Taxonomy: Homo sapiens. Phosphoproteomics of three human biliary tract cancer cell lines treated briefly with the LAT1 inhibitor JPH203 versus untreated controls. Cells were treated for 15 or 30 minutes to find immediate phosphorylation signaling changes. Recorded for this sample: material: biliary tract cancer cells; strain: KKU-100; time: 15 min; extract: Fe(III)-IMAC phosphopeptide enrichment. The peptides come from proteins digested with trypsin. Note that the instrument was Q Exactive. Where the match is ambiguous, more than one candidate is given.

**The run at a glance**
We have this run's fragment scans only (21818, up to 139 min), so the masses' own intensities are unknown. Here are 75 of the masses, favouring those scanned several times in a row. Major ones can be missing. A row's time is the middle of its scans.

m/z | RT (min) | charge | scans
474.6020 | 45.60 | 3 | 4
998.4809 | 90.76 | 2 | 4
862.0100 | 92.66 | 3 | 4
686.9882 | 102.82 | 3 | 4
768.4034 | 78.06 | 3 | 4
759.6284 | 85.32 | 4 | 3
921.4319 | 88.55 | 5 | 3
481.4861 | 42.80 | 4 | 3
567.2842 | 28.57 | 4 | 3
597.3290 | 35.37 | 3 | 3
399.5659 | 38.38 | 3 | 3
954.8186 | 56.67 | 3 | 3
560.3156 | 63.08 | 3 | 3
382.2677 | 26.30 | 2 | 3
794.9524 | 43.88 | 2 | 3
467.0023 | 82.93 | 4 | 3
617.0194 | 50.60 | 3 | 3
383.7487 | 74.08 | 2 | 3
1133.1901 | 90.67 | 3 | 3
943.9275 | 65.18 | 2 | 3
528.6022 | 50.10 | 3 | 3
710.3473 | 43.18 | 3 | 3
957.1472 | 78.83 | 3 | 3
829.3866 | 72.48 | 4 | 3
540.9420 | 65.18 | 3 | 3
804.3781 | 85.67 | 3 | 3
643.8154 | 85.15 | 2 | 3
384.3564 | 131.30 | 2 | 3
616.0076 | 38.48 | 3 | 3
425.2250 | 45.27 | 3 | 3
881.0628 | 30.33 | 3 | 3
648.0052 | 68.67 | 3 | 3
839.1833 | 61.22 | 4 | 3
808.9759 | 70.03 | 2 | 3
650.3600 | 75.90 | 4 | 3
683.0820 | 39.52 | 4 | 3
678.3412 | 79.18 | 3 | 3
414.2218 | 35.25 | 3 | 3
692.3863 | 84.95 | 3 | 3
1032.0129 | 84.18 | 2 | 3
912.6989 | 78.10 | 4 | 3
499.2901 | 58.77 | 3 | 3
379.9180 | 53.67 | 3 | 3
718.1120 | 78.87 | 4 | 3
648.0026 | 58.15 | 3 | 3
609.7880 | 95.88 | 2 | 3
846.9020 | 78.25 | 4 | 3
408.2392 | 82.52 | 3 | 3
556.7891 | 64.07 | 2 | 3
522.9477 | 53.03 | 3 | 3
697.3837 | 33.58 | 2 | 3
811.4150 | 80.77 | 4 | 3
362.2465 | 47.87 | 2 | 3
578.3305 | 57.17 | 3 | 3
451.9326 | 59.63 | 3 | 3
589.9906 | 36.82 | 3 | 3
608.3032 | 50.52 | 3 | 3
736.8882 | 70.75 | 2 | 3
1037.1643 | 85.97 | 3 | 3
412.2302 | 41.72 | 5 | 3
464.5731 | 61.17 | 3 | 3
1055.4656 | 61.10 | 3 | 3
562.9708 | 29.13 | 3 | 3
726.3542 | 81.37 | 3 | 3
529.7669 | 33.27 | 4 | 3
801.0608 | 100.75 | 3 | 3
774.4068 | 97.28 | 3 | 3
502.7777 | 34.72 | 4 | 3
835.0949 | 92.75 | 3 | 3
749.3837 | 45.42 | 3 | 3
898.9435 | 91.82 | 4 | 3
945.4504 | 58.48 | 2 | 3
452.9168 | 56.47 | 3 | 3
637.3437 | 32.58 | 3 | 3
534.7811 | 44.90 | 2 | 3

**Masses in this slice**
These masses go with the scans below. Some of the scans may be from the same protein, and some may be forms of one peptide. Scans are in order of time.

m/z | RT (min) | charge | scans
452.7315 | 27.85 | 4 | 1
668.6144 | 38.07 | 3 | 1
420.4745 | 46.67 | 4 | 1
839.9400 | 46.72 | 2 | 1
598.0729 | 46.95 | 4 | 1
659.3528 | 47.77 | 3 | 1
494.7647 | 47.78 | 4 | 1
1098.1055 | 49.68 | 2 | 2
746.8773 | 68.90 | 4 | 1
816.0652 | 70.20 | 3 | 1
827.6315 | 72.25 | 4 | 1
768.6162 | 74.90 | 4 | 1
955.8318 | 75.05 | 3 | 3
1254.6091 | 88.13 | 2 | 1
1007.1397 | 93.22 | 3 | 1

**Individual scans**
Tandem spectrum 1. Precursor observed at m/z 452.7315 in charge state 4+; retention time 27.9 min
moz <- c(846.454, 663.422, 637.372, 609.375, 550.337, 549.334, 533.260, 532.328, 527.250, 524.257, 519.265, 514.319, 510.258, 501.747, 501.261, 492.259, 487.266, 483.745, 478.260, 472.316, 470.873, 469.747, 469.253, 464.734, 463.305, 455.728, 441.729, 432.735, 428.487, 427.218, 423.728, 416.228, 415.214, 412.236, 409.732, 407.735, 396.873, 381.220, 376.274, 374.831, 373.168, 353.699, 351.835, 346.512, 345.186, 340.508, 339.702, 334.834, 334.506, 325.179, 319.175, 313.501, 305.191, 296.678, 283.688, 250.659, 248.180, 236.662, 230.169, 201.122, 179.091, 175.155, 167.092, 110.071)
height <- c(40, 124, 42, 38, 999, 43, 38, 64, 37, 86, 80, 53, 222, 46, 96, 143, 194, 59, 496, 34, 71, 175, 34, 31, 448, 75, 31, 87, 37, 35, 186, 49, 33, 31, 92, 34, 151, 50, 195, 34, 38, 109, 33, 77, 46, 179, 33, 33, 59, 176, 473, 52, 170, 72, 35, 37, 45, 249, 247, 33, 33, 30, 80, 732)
Rank 1: (tmt)-RNHS(ph)M(ox)GHISSK(tmt)
Match probability: 99%
From: WD repeat-containing protein 20 (WDR20, Q8TBZ3)
Interpreted peaks: y1 = 376.274, y2 = 463.305, y3 = 550.337, y4 = 663.422, b2^2+ = 250.659, b3 = 637.372, y3-H2O = 532.328, b4-H3PO4^2+ = 353.699, b5-H3PO4^2+ = 427.218, b6-H3PO4^2+ = 455.728, b7-H3PO4^2+ = 524.257, a2 = 472.316, a3 = 609.375, imm(H) = 110.071, cleaved tag = 230.169

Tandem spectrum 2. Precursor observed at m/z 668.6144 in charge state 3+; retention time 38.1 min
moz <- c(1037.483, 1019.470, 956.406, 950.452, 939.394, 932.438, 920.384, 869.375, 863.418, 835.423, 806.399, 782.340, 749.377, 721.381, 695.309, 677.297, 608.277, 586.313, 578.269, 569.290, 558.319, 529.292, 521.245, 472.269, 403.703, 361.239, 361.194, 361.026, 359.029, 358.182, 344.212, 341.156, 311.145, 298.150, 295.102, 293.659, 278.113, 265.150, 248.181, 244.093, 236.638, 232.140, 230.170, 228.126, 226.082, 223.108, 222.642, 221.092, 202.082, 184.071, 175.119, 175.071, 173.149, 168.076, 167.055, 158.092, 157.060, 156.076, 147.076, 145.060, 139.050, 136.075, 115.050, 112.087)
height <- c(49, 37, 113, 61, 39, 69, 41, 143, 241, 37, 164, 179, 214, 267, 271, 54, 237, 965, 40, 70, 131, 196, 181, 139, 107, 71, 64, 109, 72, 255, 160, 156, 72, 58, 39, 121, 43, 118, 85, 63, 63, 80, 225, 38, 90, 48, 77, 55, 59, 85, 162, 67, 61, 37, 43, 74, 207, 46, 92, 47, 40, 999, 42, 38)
Rank 1: (tmt)-NQGGYGGSSSSSSYGS(ph)GR
Match probability: 99%
From: Heterogeneous nuclear ribonucleoprotein A1 (HNRNPA1, P09651) (or a close relative)
Interpreted peaks: y1 = 175.119, y2 = 232.140, b1 = 344.212, b2 = 472.269, b3 = 529.292, b4 = 586.313, b5 = 749.377, b6 = 806.399, b7 = 863.418, b8 = 950.452, b9 = 1037.483, y1-NH3 = 158.092, y4-H3PO4 = 358.182, y5-H3PO4 = 521.245, y6-H3PO4 = 608.277, y7-H3PO4 = 695.309, y8-H3PO4 = 782.340, y9-H3PO4 = 869.375, y10-H3PO4 = 956.406, b4-NH3 = 569.290, b8-H2O = 932.438, b9-H2O = 1019.470, a4 = 558.319, a5 = 721.381, a7 = 835.423, GG internal = 115.050, GS internal = 145.060, SS-CO internal = 147.076, SS-H2O internal = 157.060, SS internal = 175.071, GGS-H2O internal = 184.071, GGS internal = 202.082, GY internal = 221.092, GGY internal = 278.113, imm(R-NH3) = 112.087, imm(Y) = 136.075, cleaved tag = 230.170

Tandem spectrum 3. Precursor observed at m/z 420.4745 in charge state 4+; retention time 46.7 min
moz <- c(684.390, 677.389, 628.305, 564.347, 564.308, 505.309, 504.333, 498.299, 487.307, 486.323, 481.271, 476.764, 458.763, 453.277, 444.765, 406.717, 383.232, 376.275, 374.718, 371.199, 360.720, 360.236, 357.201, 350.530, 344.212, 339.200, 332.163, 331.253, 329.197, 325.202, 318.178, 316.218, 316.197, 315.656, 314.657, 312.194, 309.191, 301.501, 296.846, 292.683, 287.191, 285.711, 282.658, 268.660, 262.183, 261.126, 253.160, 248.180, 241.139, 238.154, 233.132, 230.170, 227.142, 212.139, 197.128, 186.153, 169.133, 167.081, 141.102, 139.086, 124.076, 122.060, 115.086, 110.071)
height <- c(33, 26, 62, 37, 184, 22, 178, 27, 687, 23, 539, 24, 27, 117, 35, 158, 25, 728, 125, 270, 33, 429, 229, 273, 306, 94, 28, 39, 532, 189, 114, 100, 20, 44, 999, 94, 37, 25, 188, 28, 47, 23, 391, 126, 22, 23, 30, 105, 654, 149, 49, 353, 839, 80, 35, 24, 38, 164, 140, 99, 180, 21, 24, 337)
Rank 1: (tmt)-GGHM(ox)IAVS(ph)PQK(tmt)
Match probability: 99%
From: YEATS domain-containing protein 2 (YEATS2, Q9ULM3)
Interpreted peaks: y1 = 376.275, y2 = 504.333, b1 = 287.191, b2 = 344.212, b3 = 481.271, b3^2+ = 241.139, b4 = 628.305, b4^2+ = 314.657, b5^2+ = 371.199, b6^2+ = 406.717, y2-H2O = 486.323, y2-NH3 = 487.307, y3-NH3^2+ = 292.683, b4-CH4SO = 564.308, b5-CH4SO = 677.389, a2 = 316.218, a3 = 453.277, M(ox)I-CO internal = 233.132, M(ox)I internal = 261.126, M(ox)IA internal = 332.163, imm(H) = 110.071, cleaved tag = 230.170

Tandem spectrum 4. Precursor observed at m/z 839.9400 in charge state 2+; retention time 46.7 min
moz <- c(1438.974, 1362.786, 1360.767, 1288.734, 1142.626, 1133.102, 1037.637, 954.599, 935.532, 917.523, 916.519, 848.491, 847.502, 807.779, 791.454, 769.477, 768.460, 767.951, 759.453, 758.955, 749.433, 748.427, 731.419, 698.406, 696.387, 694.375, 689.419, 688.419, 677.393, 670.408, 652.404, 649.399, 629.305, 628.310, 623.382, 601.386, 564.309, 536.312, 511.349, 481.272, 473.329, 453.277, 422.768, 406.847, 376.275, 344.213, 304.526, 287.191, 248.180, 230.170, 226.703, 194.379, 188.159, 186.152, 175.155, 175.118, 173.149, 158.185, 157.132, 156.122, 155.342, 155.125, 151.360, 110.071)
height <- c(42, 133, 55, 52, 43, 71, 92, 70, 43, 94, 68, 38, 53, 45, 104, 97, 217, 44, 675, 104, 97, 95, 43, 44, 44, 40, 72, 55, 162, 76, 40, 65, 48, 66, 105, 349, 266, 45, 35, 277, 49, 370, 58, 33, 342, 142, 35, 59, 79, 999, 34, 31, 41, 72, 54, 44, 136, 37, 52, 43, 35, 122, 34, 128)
The same neutral mass as scan 3, in a different charge state and at about the same time. Recurring here: that scan's b1, b2, b3, b4 and y1.
Rank 1: (tmt)-GGHM(ox)IAVS(ph)PQK(tmt)
Match probability: 99%
From: YEATS domain-containing protein 2 (YEATS2, Q9ULM3)
Interpreted peaks: y1 = 376.275, y3 = 601.386, b1 = 287.191, b2 = 344.213, b3 = 481.272, b4 = 628.310, y4-H3PO4 = 670.408, y5-H3PO4 = 769.477, b4-CH4SO = 564.309, b5-CH4SO = 677.393, b6-CH4SO = 748.427, b7-CH4SO = 847.502, a3 = 453.277, imm(H) = 110.071, cleaved tag = 230.170

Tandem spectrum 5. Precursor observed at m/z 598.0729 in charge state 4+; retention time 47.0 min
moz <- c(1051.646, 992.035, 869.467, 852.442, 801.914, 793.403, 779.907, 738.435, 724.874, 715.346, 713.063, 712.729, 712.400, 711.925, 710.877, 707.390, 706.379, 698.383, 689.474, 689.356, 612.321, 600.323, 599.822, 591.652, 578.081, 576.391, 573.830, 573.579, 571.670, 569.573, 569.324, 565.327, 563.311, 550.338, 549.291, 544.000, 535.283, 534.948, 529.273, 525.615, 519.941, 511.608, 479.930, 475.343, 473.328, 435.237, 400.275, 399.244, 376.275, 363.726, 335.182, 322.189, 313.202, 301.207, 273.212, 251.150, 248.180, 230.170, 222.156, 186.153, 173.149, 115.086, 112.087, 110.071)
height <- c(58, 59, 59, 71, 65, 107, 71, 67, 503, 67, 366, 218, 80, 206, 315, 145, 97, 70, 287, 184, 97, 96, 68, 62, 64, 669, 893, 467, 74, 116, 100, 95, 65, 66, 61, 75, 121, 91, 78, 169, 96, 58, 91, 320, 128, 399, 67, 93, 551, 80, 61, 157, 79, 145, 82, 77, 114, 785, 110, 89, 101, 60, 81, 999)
Rank 1: (tmt)-AVS(ph)REDSQRPGAHLTVK(tmt)
Match probability: 99%
From: Heterogeneous nuclear ribonucleoprotein A1 (HNRNPA1, P09651) (or a close relative)
Interpreted peaks: y1 = 376.275, y2 = 475.343, y3 = 576.391, y4 = 689.474, y8 = 1051.646, y11^2+ = 711.925, b1 = 301.207, b2 = 400.275, b4-H3PO4^2+ = 313.202, b6-H3PO4 = 869.467, b6-H3PO4^2+ = 435.237, b13-H3PO4^2+ = 801.914, a1 = 273.212, parent-H3PO4^4+ = 573.579, AHL internal = 322.189, imm(H) = 110.071, imm(R-NH3) = 112.087, cleaved tag = 230.170, parent-H3PO4^4+ isotope = 573.830

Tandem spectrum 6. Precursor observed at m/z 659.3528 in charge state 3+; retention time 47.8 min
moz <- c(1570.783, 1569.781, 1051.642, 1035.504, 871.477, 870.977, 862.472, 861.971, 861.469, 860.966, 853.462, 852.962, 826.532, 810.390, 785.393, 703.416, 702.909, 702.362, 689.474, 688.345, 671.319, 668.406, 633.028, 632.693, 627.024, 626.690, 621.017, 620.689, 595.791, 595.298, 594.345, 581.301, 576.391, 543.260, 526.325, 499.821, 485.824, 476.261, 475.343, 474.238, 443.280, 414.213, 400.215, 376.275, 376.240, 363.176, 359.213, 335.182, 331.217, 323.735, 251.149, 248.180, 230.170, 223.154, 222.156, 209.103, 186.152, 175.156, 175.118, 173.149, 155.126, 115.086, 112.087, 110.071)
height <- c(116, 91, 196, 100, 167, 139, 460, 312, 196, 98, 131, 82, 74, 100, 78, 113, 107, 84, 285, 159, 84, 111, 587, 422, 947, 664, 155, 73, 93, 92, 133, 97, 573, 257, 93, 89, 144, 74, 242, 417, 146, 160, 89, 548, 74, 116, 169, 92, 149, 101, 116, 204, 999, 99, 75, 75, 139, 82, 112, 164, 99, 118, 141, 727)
Against scan 5, this peptide measures about 413.23 Da lighter. Recurring here: scan 5's y1, y2, y3, y4 and y8.
Rank 1: (tmt)-EDS(ph)QRPGAHLTVK(tmt)
Match probability: 99%
From: Heterogeneous nuclear ribonucleoprotein A1 (HNRNPA1, P09651) (or a close relative)
Interpreted peaks: y1 = 376.275, y2 = 475.343, y3 = 576.391, y4 = 689.474, y5 = 826.532, y8 = 1051.642, y8^2+ = 526.325, y10^2+ = 668.406, b1 = 359.213, b2 = 474.238, y11-H3PO4^2+ = 702.909, b3-H3PO4 = 543.260, b4-H3PO4 = 671.319, b5-H3PO4^2+ = 414.213, b9-H3PO4^2+ = 595.298, b11-H3PO4^2+ = 702.362, a1 = 331.217, parent-H3PO4^3+ = 626.690, PGAH internal = 363.176, PGAHL internal = 476.261, imm(H) = 110.071, imm(R-NH3) = 112.087, cleaved tag = 230.170, parent-H3PO4^3+ isotope = 627.024, y11-H3PO4^2+ isotope = 703.416

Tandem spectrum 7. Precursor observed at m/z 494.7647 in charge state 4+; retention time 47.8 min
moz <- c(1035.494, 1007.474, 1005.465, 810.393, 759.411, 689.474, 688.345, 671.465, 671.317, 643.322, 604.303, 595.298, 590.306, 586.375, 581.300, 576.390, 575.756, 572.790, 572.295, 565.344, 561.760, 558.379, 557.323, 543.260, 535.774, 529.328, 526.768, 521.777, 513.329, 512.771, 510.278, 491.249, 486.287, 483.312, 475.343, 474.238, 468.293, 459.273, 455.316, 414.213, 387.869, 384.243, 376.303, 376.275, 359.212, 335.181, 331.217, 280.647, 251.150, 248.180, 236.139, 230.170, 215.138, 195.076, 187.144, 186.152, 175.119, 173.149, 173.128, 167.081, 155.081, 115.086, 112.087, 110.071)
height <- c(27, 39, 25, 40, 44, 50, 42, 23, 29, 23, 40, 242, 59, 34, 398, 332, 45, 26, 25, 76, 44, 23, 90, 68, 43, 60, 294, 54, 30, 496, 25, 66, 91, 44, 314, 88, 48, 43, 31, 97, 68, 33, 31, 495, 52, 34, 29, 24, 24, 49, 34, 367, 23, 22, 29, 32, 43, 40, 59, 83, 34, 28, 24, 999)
Same neutral mass as scan 6, in a different charge state and at about the same time. Shared peaks include that scan's b1, b2, y1, y2, y3 and y4.
Rank 1: (tmt)-EDS(ph)QRPGAHLTVK(tmt)
Match probability: 99%
From: Heterogeneous nuclear ribonucleoprotein A1 (HNRNPA1, P09651) (or a close relative)
Interpreted peaks: y1 = 376.275, y2 = 475.343, y3 = 576.390, y4 = 689.474, b1 = 359.212, b2 = 474.238, b8^2+ = 575.756, y3-H2O = 558.379, y4-H2O = 671.465, b3-H3PO4 = 543.260, b4-H3PO4 = 671.317, b5-H3PO4^2+ = 414.213, b7-H3PO4^2+ = 491.249, b8-H3PO4^2+ = 526.768, b9-H3PO4^2+ = 595.298, a1 = 331.217, PG internal = 155.081, LT-CO internal = 187.144, LT internal = 215.138, HL internal = 251.150, imm(H) = 110.071, imm(R-NH3) = 112.087, cleaved tag = 230.170

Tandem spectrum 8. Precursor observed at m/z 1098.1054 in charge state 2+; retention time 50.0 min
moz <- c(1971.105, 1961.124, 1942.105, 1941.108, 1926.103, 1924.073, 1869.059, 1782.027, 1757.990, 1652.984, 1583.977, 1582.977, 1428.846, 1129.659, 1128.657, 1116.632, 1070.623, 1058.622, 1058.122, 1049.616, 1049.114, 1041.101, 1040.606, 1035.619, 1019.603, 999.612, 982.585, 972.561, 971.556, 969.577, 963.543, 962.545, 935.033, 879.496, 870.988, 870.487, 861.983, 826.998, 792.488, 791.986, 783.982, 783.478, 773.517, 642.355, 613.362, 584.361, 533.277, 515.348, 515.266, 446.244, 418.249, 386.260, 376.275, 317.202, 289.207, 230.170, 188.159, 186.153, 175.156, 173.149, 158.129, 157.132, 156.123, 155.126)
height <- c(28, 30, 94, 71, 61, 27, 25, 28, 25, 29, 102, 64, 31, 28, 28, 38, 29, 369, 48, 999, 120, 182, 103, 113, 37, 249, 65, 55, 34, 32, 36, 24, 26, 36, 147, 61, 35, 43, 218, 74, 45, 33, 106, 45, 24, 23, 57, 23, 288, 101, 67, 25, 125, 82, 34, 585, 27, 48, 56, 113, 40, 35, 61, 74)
Rank 1: (tmt)-SES(ph)PK(tmt)EPEQLRK(tmt)
Match probability: 99%
From: Heterogeneous nuclear ribonucleoprotein A1 (HNRNPA1, P09651) (or a close relative)
Interpreted peaks: y1 = 376.275, y4 = 773.517, y6 = 999.612, y7 = 1128.657, y9 = 1582.977, y9^2+ = 791.986, b1 = 317.202, b2 = 446.244, y2-NH3 = 515.348, y6-NH3 = 982.585, y9-NH3^2+ = 783.478, b3-H3PO4 = 515.266, b5-H3PO4 = 969.577, a1 = 289.207, a2 = 418.249, parent-H3PO4^2+ = 1049.114, PK(tmt)E internal = 584.361, cleaved tag = 230.170, y9-NH3^2+ isotope = 783.982, y7 isotope = 1129.659, y9 isotope = 1583.977

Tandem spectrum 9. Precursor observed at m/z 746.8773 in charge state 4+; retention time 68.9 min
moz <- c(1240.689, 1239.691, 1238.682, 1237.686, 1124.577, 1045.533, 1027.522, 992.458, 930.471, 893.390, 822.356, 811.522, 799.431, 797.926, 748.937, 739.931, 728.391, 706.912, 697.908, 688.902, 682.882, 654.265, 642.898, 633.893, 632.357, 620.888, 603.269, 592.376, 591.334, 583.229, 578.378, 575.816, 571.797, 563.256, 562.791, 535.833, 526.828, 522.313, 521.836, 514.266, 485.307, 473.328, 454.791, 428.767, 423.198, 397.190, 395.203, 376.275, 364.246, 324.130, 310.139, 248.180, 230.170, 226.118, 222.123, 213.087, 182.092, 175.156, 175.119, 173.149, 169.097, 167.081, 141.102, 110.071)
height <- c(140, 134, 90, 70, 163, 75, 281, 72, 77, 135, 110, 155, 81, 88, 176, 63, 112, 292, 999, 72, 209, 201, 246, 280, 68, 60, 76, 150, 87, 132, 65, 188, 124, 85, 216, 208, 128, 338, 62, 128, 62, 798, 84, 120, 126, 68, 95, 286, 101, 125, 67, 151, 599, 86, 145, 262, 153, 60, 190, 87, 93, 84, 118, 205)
Rank 1: (tmt)-AK(tmt)S(ph)ELTLTPDPAPPMAHS(ph)PLHR
Match probability: 98%
From: Sphingosine kinase 2 (SPHK2, Q9NRA0)
Interpreted peaks: y1 = 175.119, y4 = 522.313, y9^2+ = 563.256, b10^2+ = 797.926, y5-H3PO4 = 591.334, y6-H3PO4 = 728.391, y7-H3PO4 = 799.431, y8-H3PO4 = 930.471, y9-H3PO4 = 1027.522, y9-H3PO4^2+ = 514.266, y10-H3PO4 = 1124.577, y10-H3PO4^2+ = 562.791, y10-NH3^2+ = 603.269, b3-H3PO4^2+ = 364.246, b4-H3PO4^2+ = 428.767, b5-H3PO4^2+ = 485.307, b6-H3PO4^2+ = 535.833, b6-H2O^2+ = 575.816, b7-H3PO4^2+ = 592.376, b7-H2O^2+ = 632.357, b8-H3PO4^2+ = 642.898, b8-H2O^2+ = 682.882, b10-H3PO4^2+ = 748.937, PDP internal = 310.139, APPM internal = 397.190, imm(H) = 110.071, cleaved tag = 230.170

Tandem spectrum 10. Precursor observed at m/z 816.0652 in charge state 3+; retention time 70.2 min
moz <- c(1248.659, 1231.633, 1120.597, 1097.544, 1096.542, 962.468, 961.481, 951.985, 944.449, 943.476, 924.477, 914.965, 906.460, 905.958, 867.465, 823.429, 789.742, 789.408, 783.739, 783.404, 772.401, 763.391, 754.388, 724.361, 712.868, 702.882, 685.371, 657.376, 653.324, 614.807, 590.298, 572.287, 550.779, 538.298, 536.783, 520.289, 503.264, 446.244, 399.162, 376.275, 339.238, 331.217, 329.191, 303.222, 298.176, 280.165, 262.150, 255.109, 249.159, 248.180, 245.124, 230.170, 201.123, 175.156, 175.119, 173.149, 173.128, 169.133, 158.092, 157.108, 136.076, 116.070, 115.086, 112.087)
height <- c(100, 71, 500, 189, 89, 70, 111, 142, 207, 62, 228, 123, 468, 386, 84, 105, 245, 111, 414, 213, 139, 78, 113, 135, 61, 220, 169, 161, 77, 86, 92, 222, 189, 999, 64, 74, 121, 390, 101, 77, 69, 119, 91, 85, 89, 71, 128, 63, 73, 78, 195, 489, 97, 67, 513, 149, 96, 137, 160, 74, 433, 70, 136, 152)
Rank 1: (tmt)-TDGSIS(ph)GDRQPVTVADYISR
Match probability: 90%
Could also be: (tmt)-TDGS(ph)ISGDRQPVTVADYISR (confidence 10%)
From: RNA-binding protein FXR2 (FXR2, P51116)
Interpreted peaks under the best match: y1 = 175.119, y2 = 262.150, y4 = 538.298, y5 = 653.324, y6 = 724.361, y7 = 823.429, y8 = 924.477, y10 = 1120.597, y11 = 1248.659, y12^2+ = 702.882, b1 = 331.217, b2 = 446.244, b3 = 503.264, b4 = 590.298, y1-H2O = 157.108, y1-NH3 = 158.092, y2-NH3 = 245.124, y4-H2O = 520.289, y8-H2O = 906.460, y11-NH3 = 1231.633, y18-H3PO4^2+ = 951.985, b4-H2O = 572.287, b5-H2O = 685.371, b6-H3PO4 = 772.401, b8-H3PO4 = 944.449, b9-H3PO4^2+ = 550.779, b10-H3PO4^2+ = 614.807, b12-H3PO4^2+ = 712.868, b13-H3PO4^2+ = 763.391, b16-H3PO4^2+ = 905.958, a1 = 303.222, parent-H3PO4^3+ = 783.404, SI-CO internal = 173.128, SI internal = 201.123, PVT-H2O internal = 280.165, PVT internal = 298.176, imm(R-NH3) = 112.087, imm(Y) = 136.076, cleaved tag = 230.170, parent-H3PO4^3+ isotope = 783.739

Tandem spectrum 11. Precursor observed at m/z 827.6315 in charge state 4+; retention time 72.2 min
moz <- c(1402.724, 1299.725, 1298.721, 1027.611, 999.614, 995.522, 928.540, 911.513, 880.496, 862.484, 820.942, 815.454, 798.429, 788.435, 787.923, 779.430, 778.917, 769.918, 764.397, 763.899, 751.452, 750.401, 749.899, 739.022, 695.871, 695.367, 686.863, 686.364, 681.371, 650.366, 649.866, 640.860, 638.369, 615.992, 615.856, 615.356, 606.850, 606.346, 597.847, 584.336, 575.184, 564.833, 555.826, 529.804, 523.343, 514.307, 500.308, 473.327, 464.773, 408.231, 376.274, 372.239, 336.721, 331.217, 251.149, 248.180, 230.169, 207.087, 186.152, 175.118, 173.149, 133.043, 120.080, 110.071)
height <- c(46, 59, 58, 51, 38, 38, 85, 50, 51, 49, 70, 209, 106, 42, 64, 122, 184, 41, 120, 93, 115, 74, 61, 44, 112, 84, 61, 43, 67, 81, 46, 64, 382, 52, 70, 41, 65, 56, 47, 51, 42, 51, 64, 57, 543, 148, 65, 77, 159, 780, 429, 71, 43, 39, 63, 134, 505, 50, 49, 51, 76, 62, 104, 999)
Rank 1: (tmt)-RNTVDLVTTC(cam)HIHS(ph)S(ph)SDDEIDFK(tmt)
Match probability: 40%
Could also be: (tmt)-RNTVDLVTTC(cam)HIHS(ph)SS(ph)DDEIDFK(tmt) (confidence 30%); (tmt)-RNTVDLVTTC(cam)HIHSS(ph)S(ph)DDEIDFK(tmt) (confidence 25%)
From: Serine/threonine-protein phosphatase 6 regulatory subunit 3 (PPP6R3, Q5H9R7)
Interpreted peaks under the best match: y1 = 376.274, y2 = 523.343, y3 = 638.369, y4 = 751.452, y5 = 880.496, y6 = 995.522, b2 = 500.308, b5 = 815.454, b5^2+ = 408.231, b6 = 928.540, b6^2+ = 464.773, b7 = 1027.611, b7^2+ = 514.307, b8^2+ = 564.833, b9^2+ = 615.356, b10^2+ = 695.367, b11^2+ = 763.899, y5-H2O = 862.484, b3-NH3 = 584.336, b5-NH3 = 798.429, b6-NH3 = 911.513, b8-H2O^2+ = 555.826, b9-H2O^2+ = 606.346, b10-H2O^2+ = 686.364, b10-NH3^2+ = 686.863, a7 = 999.614, HI internal = 251.149, imm(H) = 110.071, imm(F) = 120.080, imm(C(cam)) = 133.043, cleaved tag = 230.169, b9-H2O^2+ isotope = 606.850, b10^2+ isotope = 695.871, b11^2+ isotope = 764.397

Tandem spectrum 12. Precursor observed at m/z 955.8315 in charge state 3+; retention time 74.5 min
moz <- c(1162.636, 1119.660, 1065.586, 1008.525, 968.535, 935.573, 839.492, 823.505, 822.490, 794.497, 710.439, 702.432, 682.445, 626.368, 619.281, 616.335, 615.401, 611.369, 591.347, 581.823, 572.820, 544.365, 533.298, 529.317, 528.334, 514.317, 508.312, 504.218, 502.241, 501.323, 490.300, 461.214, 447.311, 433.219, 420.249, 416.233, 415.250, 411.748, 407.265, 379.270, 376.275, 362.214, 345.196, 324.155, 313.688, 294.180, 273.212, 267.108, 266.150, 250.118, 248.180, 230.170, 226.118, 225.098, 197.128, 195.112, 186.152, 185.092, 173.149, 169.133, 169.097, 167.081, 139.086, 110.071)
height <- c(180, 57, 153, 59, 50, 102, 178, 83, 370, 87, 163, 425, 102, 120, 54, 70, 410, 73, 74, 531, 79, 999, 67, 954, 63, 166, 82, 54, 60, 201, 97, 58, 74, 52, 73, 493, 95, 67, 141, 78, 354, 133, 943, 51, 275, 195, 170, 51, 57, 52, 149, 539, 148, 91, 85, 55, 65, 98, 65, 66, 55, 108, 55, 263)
Rank 1: (tmt)-QHGS(ph)NTFTVK(tmt)AQPSDNAPAK(tmt)
Match probability: 20%
Could also be: (tmt)-TLDLLVT(ph)PHK(tmt)ST(ph)DLT(ph)VGK(tmt) (confidence 5%)
Interpreted peaks under the best match: y1 = 376.275, y2 = 447.311, y3 = 544.365, y4 = 615.401, y16-NH3^2+ = 1065.586, imm(H) = 110.071, cleaved tag = 230.170

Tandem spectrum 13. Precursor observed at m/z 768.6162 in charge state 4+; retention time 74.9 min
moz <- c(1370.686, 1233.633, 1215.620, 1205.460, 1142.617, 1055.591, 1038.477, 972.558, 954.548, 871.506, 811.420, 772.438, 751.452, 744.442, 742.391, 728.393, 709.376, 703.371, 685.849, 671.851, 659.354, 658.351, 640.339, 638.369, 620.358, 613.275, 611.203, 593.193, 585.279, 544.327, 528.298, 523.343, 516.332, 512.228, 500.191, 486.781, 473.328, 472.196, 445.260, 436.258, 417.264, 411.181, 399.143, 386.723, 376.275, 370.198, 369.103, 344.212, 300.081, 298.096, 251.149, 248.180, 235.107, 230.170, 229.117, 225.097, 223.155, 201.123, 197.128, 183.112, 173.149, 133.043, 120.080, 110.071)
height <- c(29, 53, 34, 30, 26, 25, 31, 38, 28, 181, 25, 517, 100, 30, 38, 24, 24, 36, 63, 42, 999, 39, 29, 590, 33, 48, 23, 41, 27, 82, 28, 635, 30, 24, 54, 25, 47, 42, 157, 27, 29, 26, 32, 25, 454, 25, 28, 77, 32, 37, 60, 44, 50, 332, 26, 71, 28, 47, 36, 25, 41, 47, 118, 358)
Rank 1: (tmt)-NTVDLVTTC(cam)HIHS(ph)SSDDEIDFK(tmt)
Match probability: 35%
Could also be: (tmt)-NTVDLVTTC(cam)HIHSSS(ph)DDEIDFK(tmt) (confidence 30%); (tmt)-NTVDLVTTC(cam)HIHSS(ph)SDDEIDFK(tmt) (confidence 30%)
From: Serine/threonine-protein phosphatase 6 regulatory subunit 3 (PPP6R3, Q5H9R7)
Interpreted peaks under the best match: y1 = 376.275, y2 = 523.343, y3 = 638.369, y4 = 751.452, b1 = 344.212, b2 = 445.260, b3 = 544.327, b4 = 659.354, b5 = 772.438, b6 = 871.506, b7 = 972.558, b9 = 1233.633, b10 = 1370.686, b10^2+ = 685.849, b11^2+ = 742.391, y3-H2O = 620.358, b7-H2O = 954.548, b8-H2O = 1055.591, b9-H2O = 1215.620, a2 = 417.264, a3 = 516.332, a5 = 744.442, TV-H2O internal = 183.112, TV internal = 201.123, HI-CO internal = 223.155, DL internal = 229.117, HI internal = 251.149, C(cam)H internal = 298.096, TC(cam)H internal = 399.143, C(cam)HI internal = 411.181, TTC(cam)H internal = 500.191, TC(cam)HI internal = 512.228, imm(H) = 110.071, imm(F) = 120.080, imm(C(cam)) = 133.043, cleaved tag = 230.170

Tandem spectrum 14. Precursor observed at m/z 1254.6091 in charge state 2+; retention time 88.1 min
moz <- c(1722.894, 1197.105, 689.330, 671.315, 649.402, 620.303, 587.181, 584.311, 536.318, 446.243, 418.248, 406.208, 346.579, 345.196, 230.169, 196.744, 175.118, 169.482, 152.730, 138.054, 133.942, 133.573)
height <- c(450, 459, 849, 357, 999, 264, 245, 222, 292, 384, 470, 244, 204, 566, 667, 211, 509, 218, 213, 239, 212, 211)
Rank 1: (tmt)-DTSSS(ph)PTTGSTVQSVDLIFTR
Match probability: 65%
Could also be: (tmt)-DTSSSPTTGSTVQS(ph)VDLIFTR (confidence 5%)
From: RWD domain-containing protein 2B (RWDD2B, P57060), if the peptide is right
Interpreted peaks under the best match: y1 = 175.118, y4 = 536.318, y5 = 649.402, b1 = 345.196, b2 = 446.243, b4 = 620.303, y3-NH3 = 406.208, b5-H3PO4 = 689.330, a2 = 418.248, cleaved tag = 230.169

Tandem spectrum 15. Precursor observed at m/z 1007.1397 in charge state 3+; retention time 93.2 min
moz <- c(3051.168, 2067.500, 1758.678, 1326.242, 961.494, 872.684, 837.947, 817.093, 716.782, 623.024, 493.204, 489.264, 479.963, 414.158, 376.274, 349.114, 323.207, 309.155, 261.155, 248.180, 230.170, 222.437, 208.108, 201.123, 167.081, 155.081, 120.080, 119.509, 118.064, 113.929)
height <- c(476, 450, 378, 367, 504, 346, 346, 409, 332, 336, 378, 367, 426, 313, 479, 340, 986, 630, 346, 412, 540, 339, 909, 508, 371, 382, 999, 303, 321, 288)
Rank 1: unassigned

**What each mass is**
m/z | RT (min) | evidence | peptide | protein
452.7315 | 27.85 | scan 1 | (tmt)-RNHS(ph)M(ox)GHISSK(tmt) | WDR20
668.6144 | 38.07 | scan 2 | (tmt)-NQGGYGGSSSSSSYGS(ph)GR | HNRNPA1 (or a close relative)
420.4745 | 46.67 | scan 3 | (tmt)-GGHM(ox)IAVS(ph)PQK(tmt) | YEATS2
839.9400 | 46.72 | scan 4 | (tmt)-GGHM(ox)IAVS(ph)PQK(tmt) | YEATS2
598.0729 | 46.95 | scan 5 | (tmt)-AVS(ph)REDSQRPGAHLTVK(tmt) | HNRNPA1 (or a close relative)
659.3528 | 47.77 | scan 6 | (tmt)-EDS(ph)QRPGAHLTVK(tmt) | HNRNPA1 (or a close relative)
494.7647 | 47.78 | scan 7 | (tmt)-EDS(ph)QRPGAHLTVK(tmt) | HNRNPA1 (or a close relative)
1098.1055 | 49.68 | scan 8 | (tmt)-SES(ph)PK(tmt)EPEQLRK(tmt) | HNRNPA1 (or a close relative)
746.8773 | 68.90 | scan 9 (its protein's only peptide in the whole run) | (tmt)-AK(tmt)S(ph)ELTLTPDPAPPMAHS(ph)PLHR | SPHK2 (rests on one peptide)
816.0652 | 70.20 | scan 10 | (tmt)-TDGSIS(ph)GDRQPVTVADYISR (site uncertain) | FXR2
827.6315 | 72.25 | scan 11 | (tmt)-RNTVDLVTTC(cam)HIHS(ph)S(ph)SDDEIDFK(tmt) (site uncertain) | PPP6R3
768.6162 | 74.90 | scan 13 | (tmt)-NTVDLVTTC(cam)HIHS(ph)SSDDEIDFK(tmt) (site uncertain) | PPP6R3
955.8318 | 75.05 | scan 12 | (tmt)-QHGS(ph)NTFTVK(tmt)AQPSDNAPAK(tmt) (only a guess) | -
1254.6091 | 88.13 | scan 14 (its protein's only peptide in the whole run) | (tmt)-DTSSS(ph)PTTGSTVQSVDLIFTR (uncertain) | RWDD2B, if the peptide is right (rests on one peptide)
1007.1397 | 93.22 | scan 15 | not assigned | -

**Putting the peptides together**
- Scans 2, 5, 6, 7 and 8: 4 peptides of Heterogeneous nuclear ribonucleoprotein A1 (HNRNPA1, P09651). These scans cover residues 4-15, 89-105 and 353-370 of its 372 residues. Each could also come from a close relative.
- Scans 11 and 13: 2 peptides of Serine/threonine-protein phosphatase 6 regulatory subunit 3 (PPP6R3, Q5H9R7). These scans cover residues 510-532 of its 873 residues.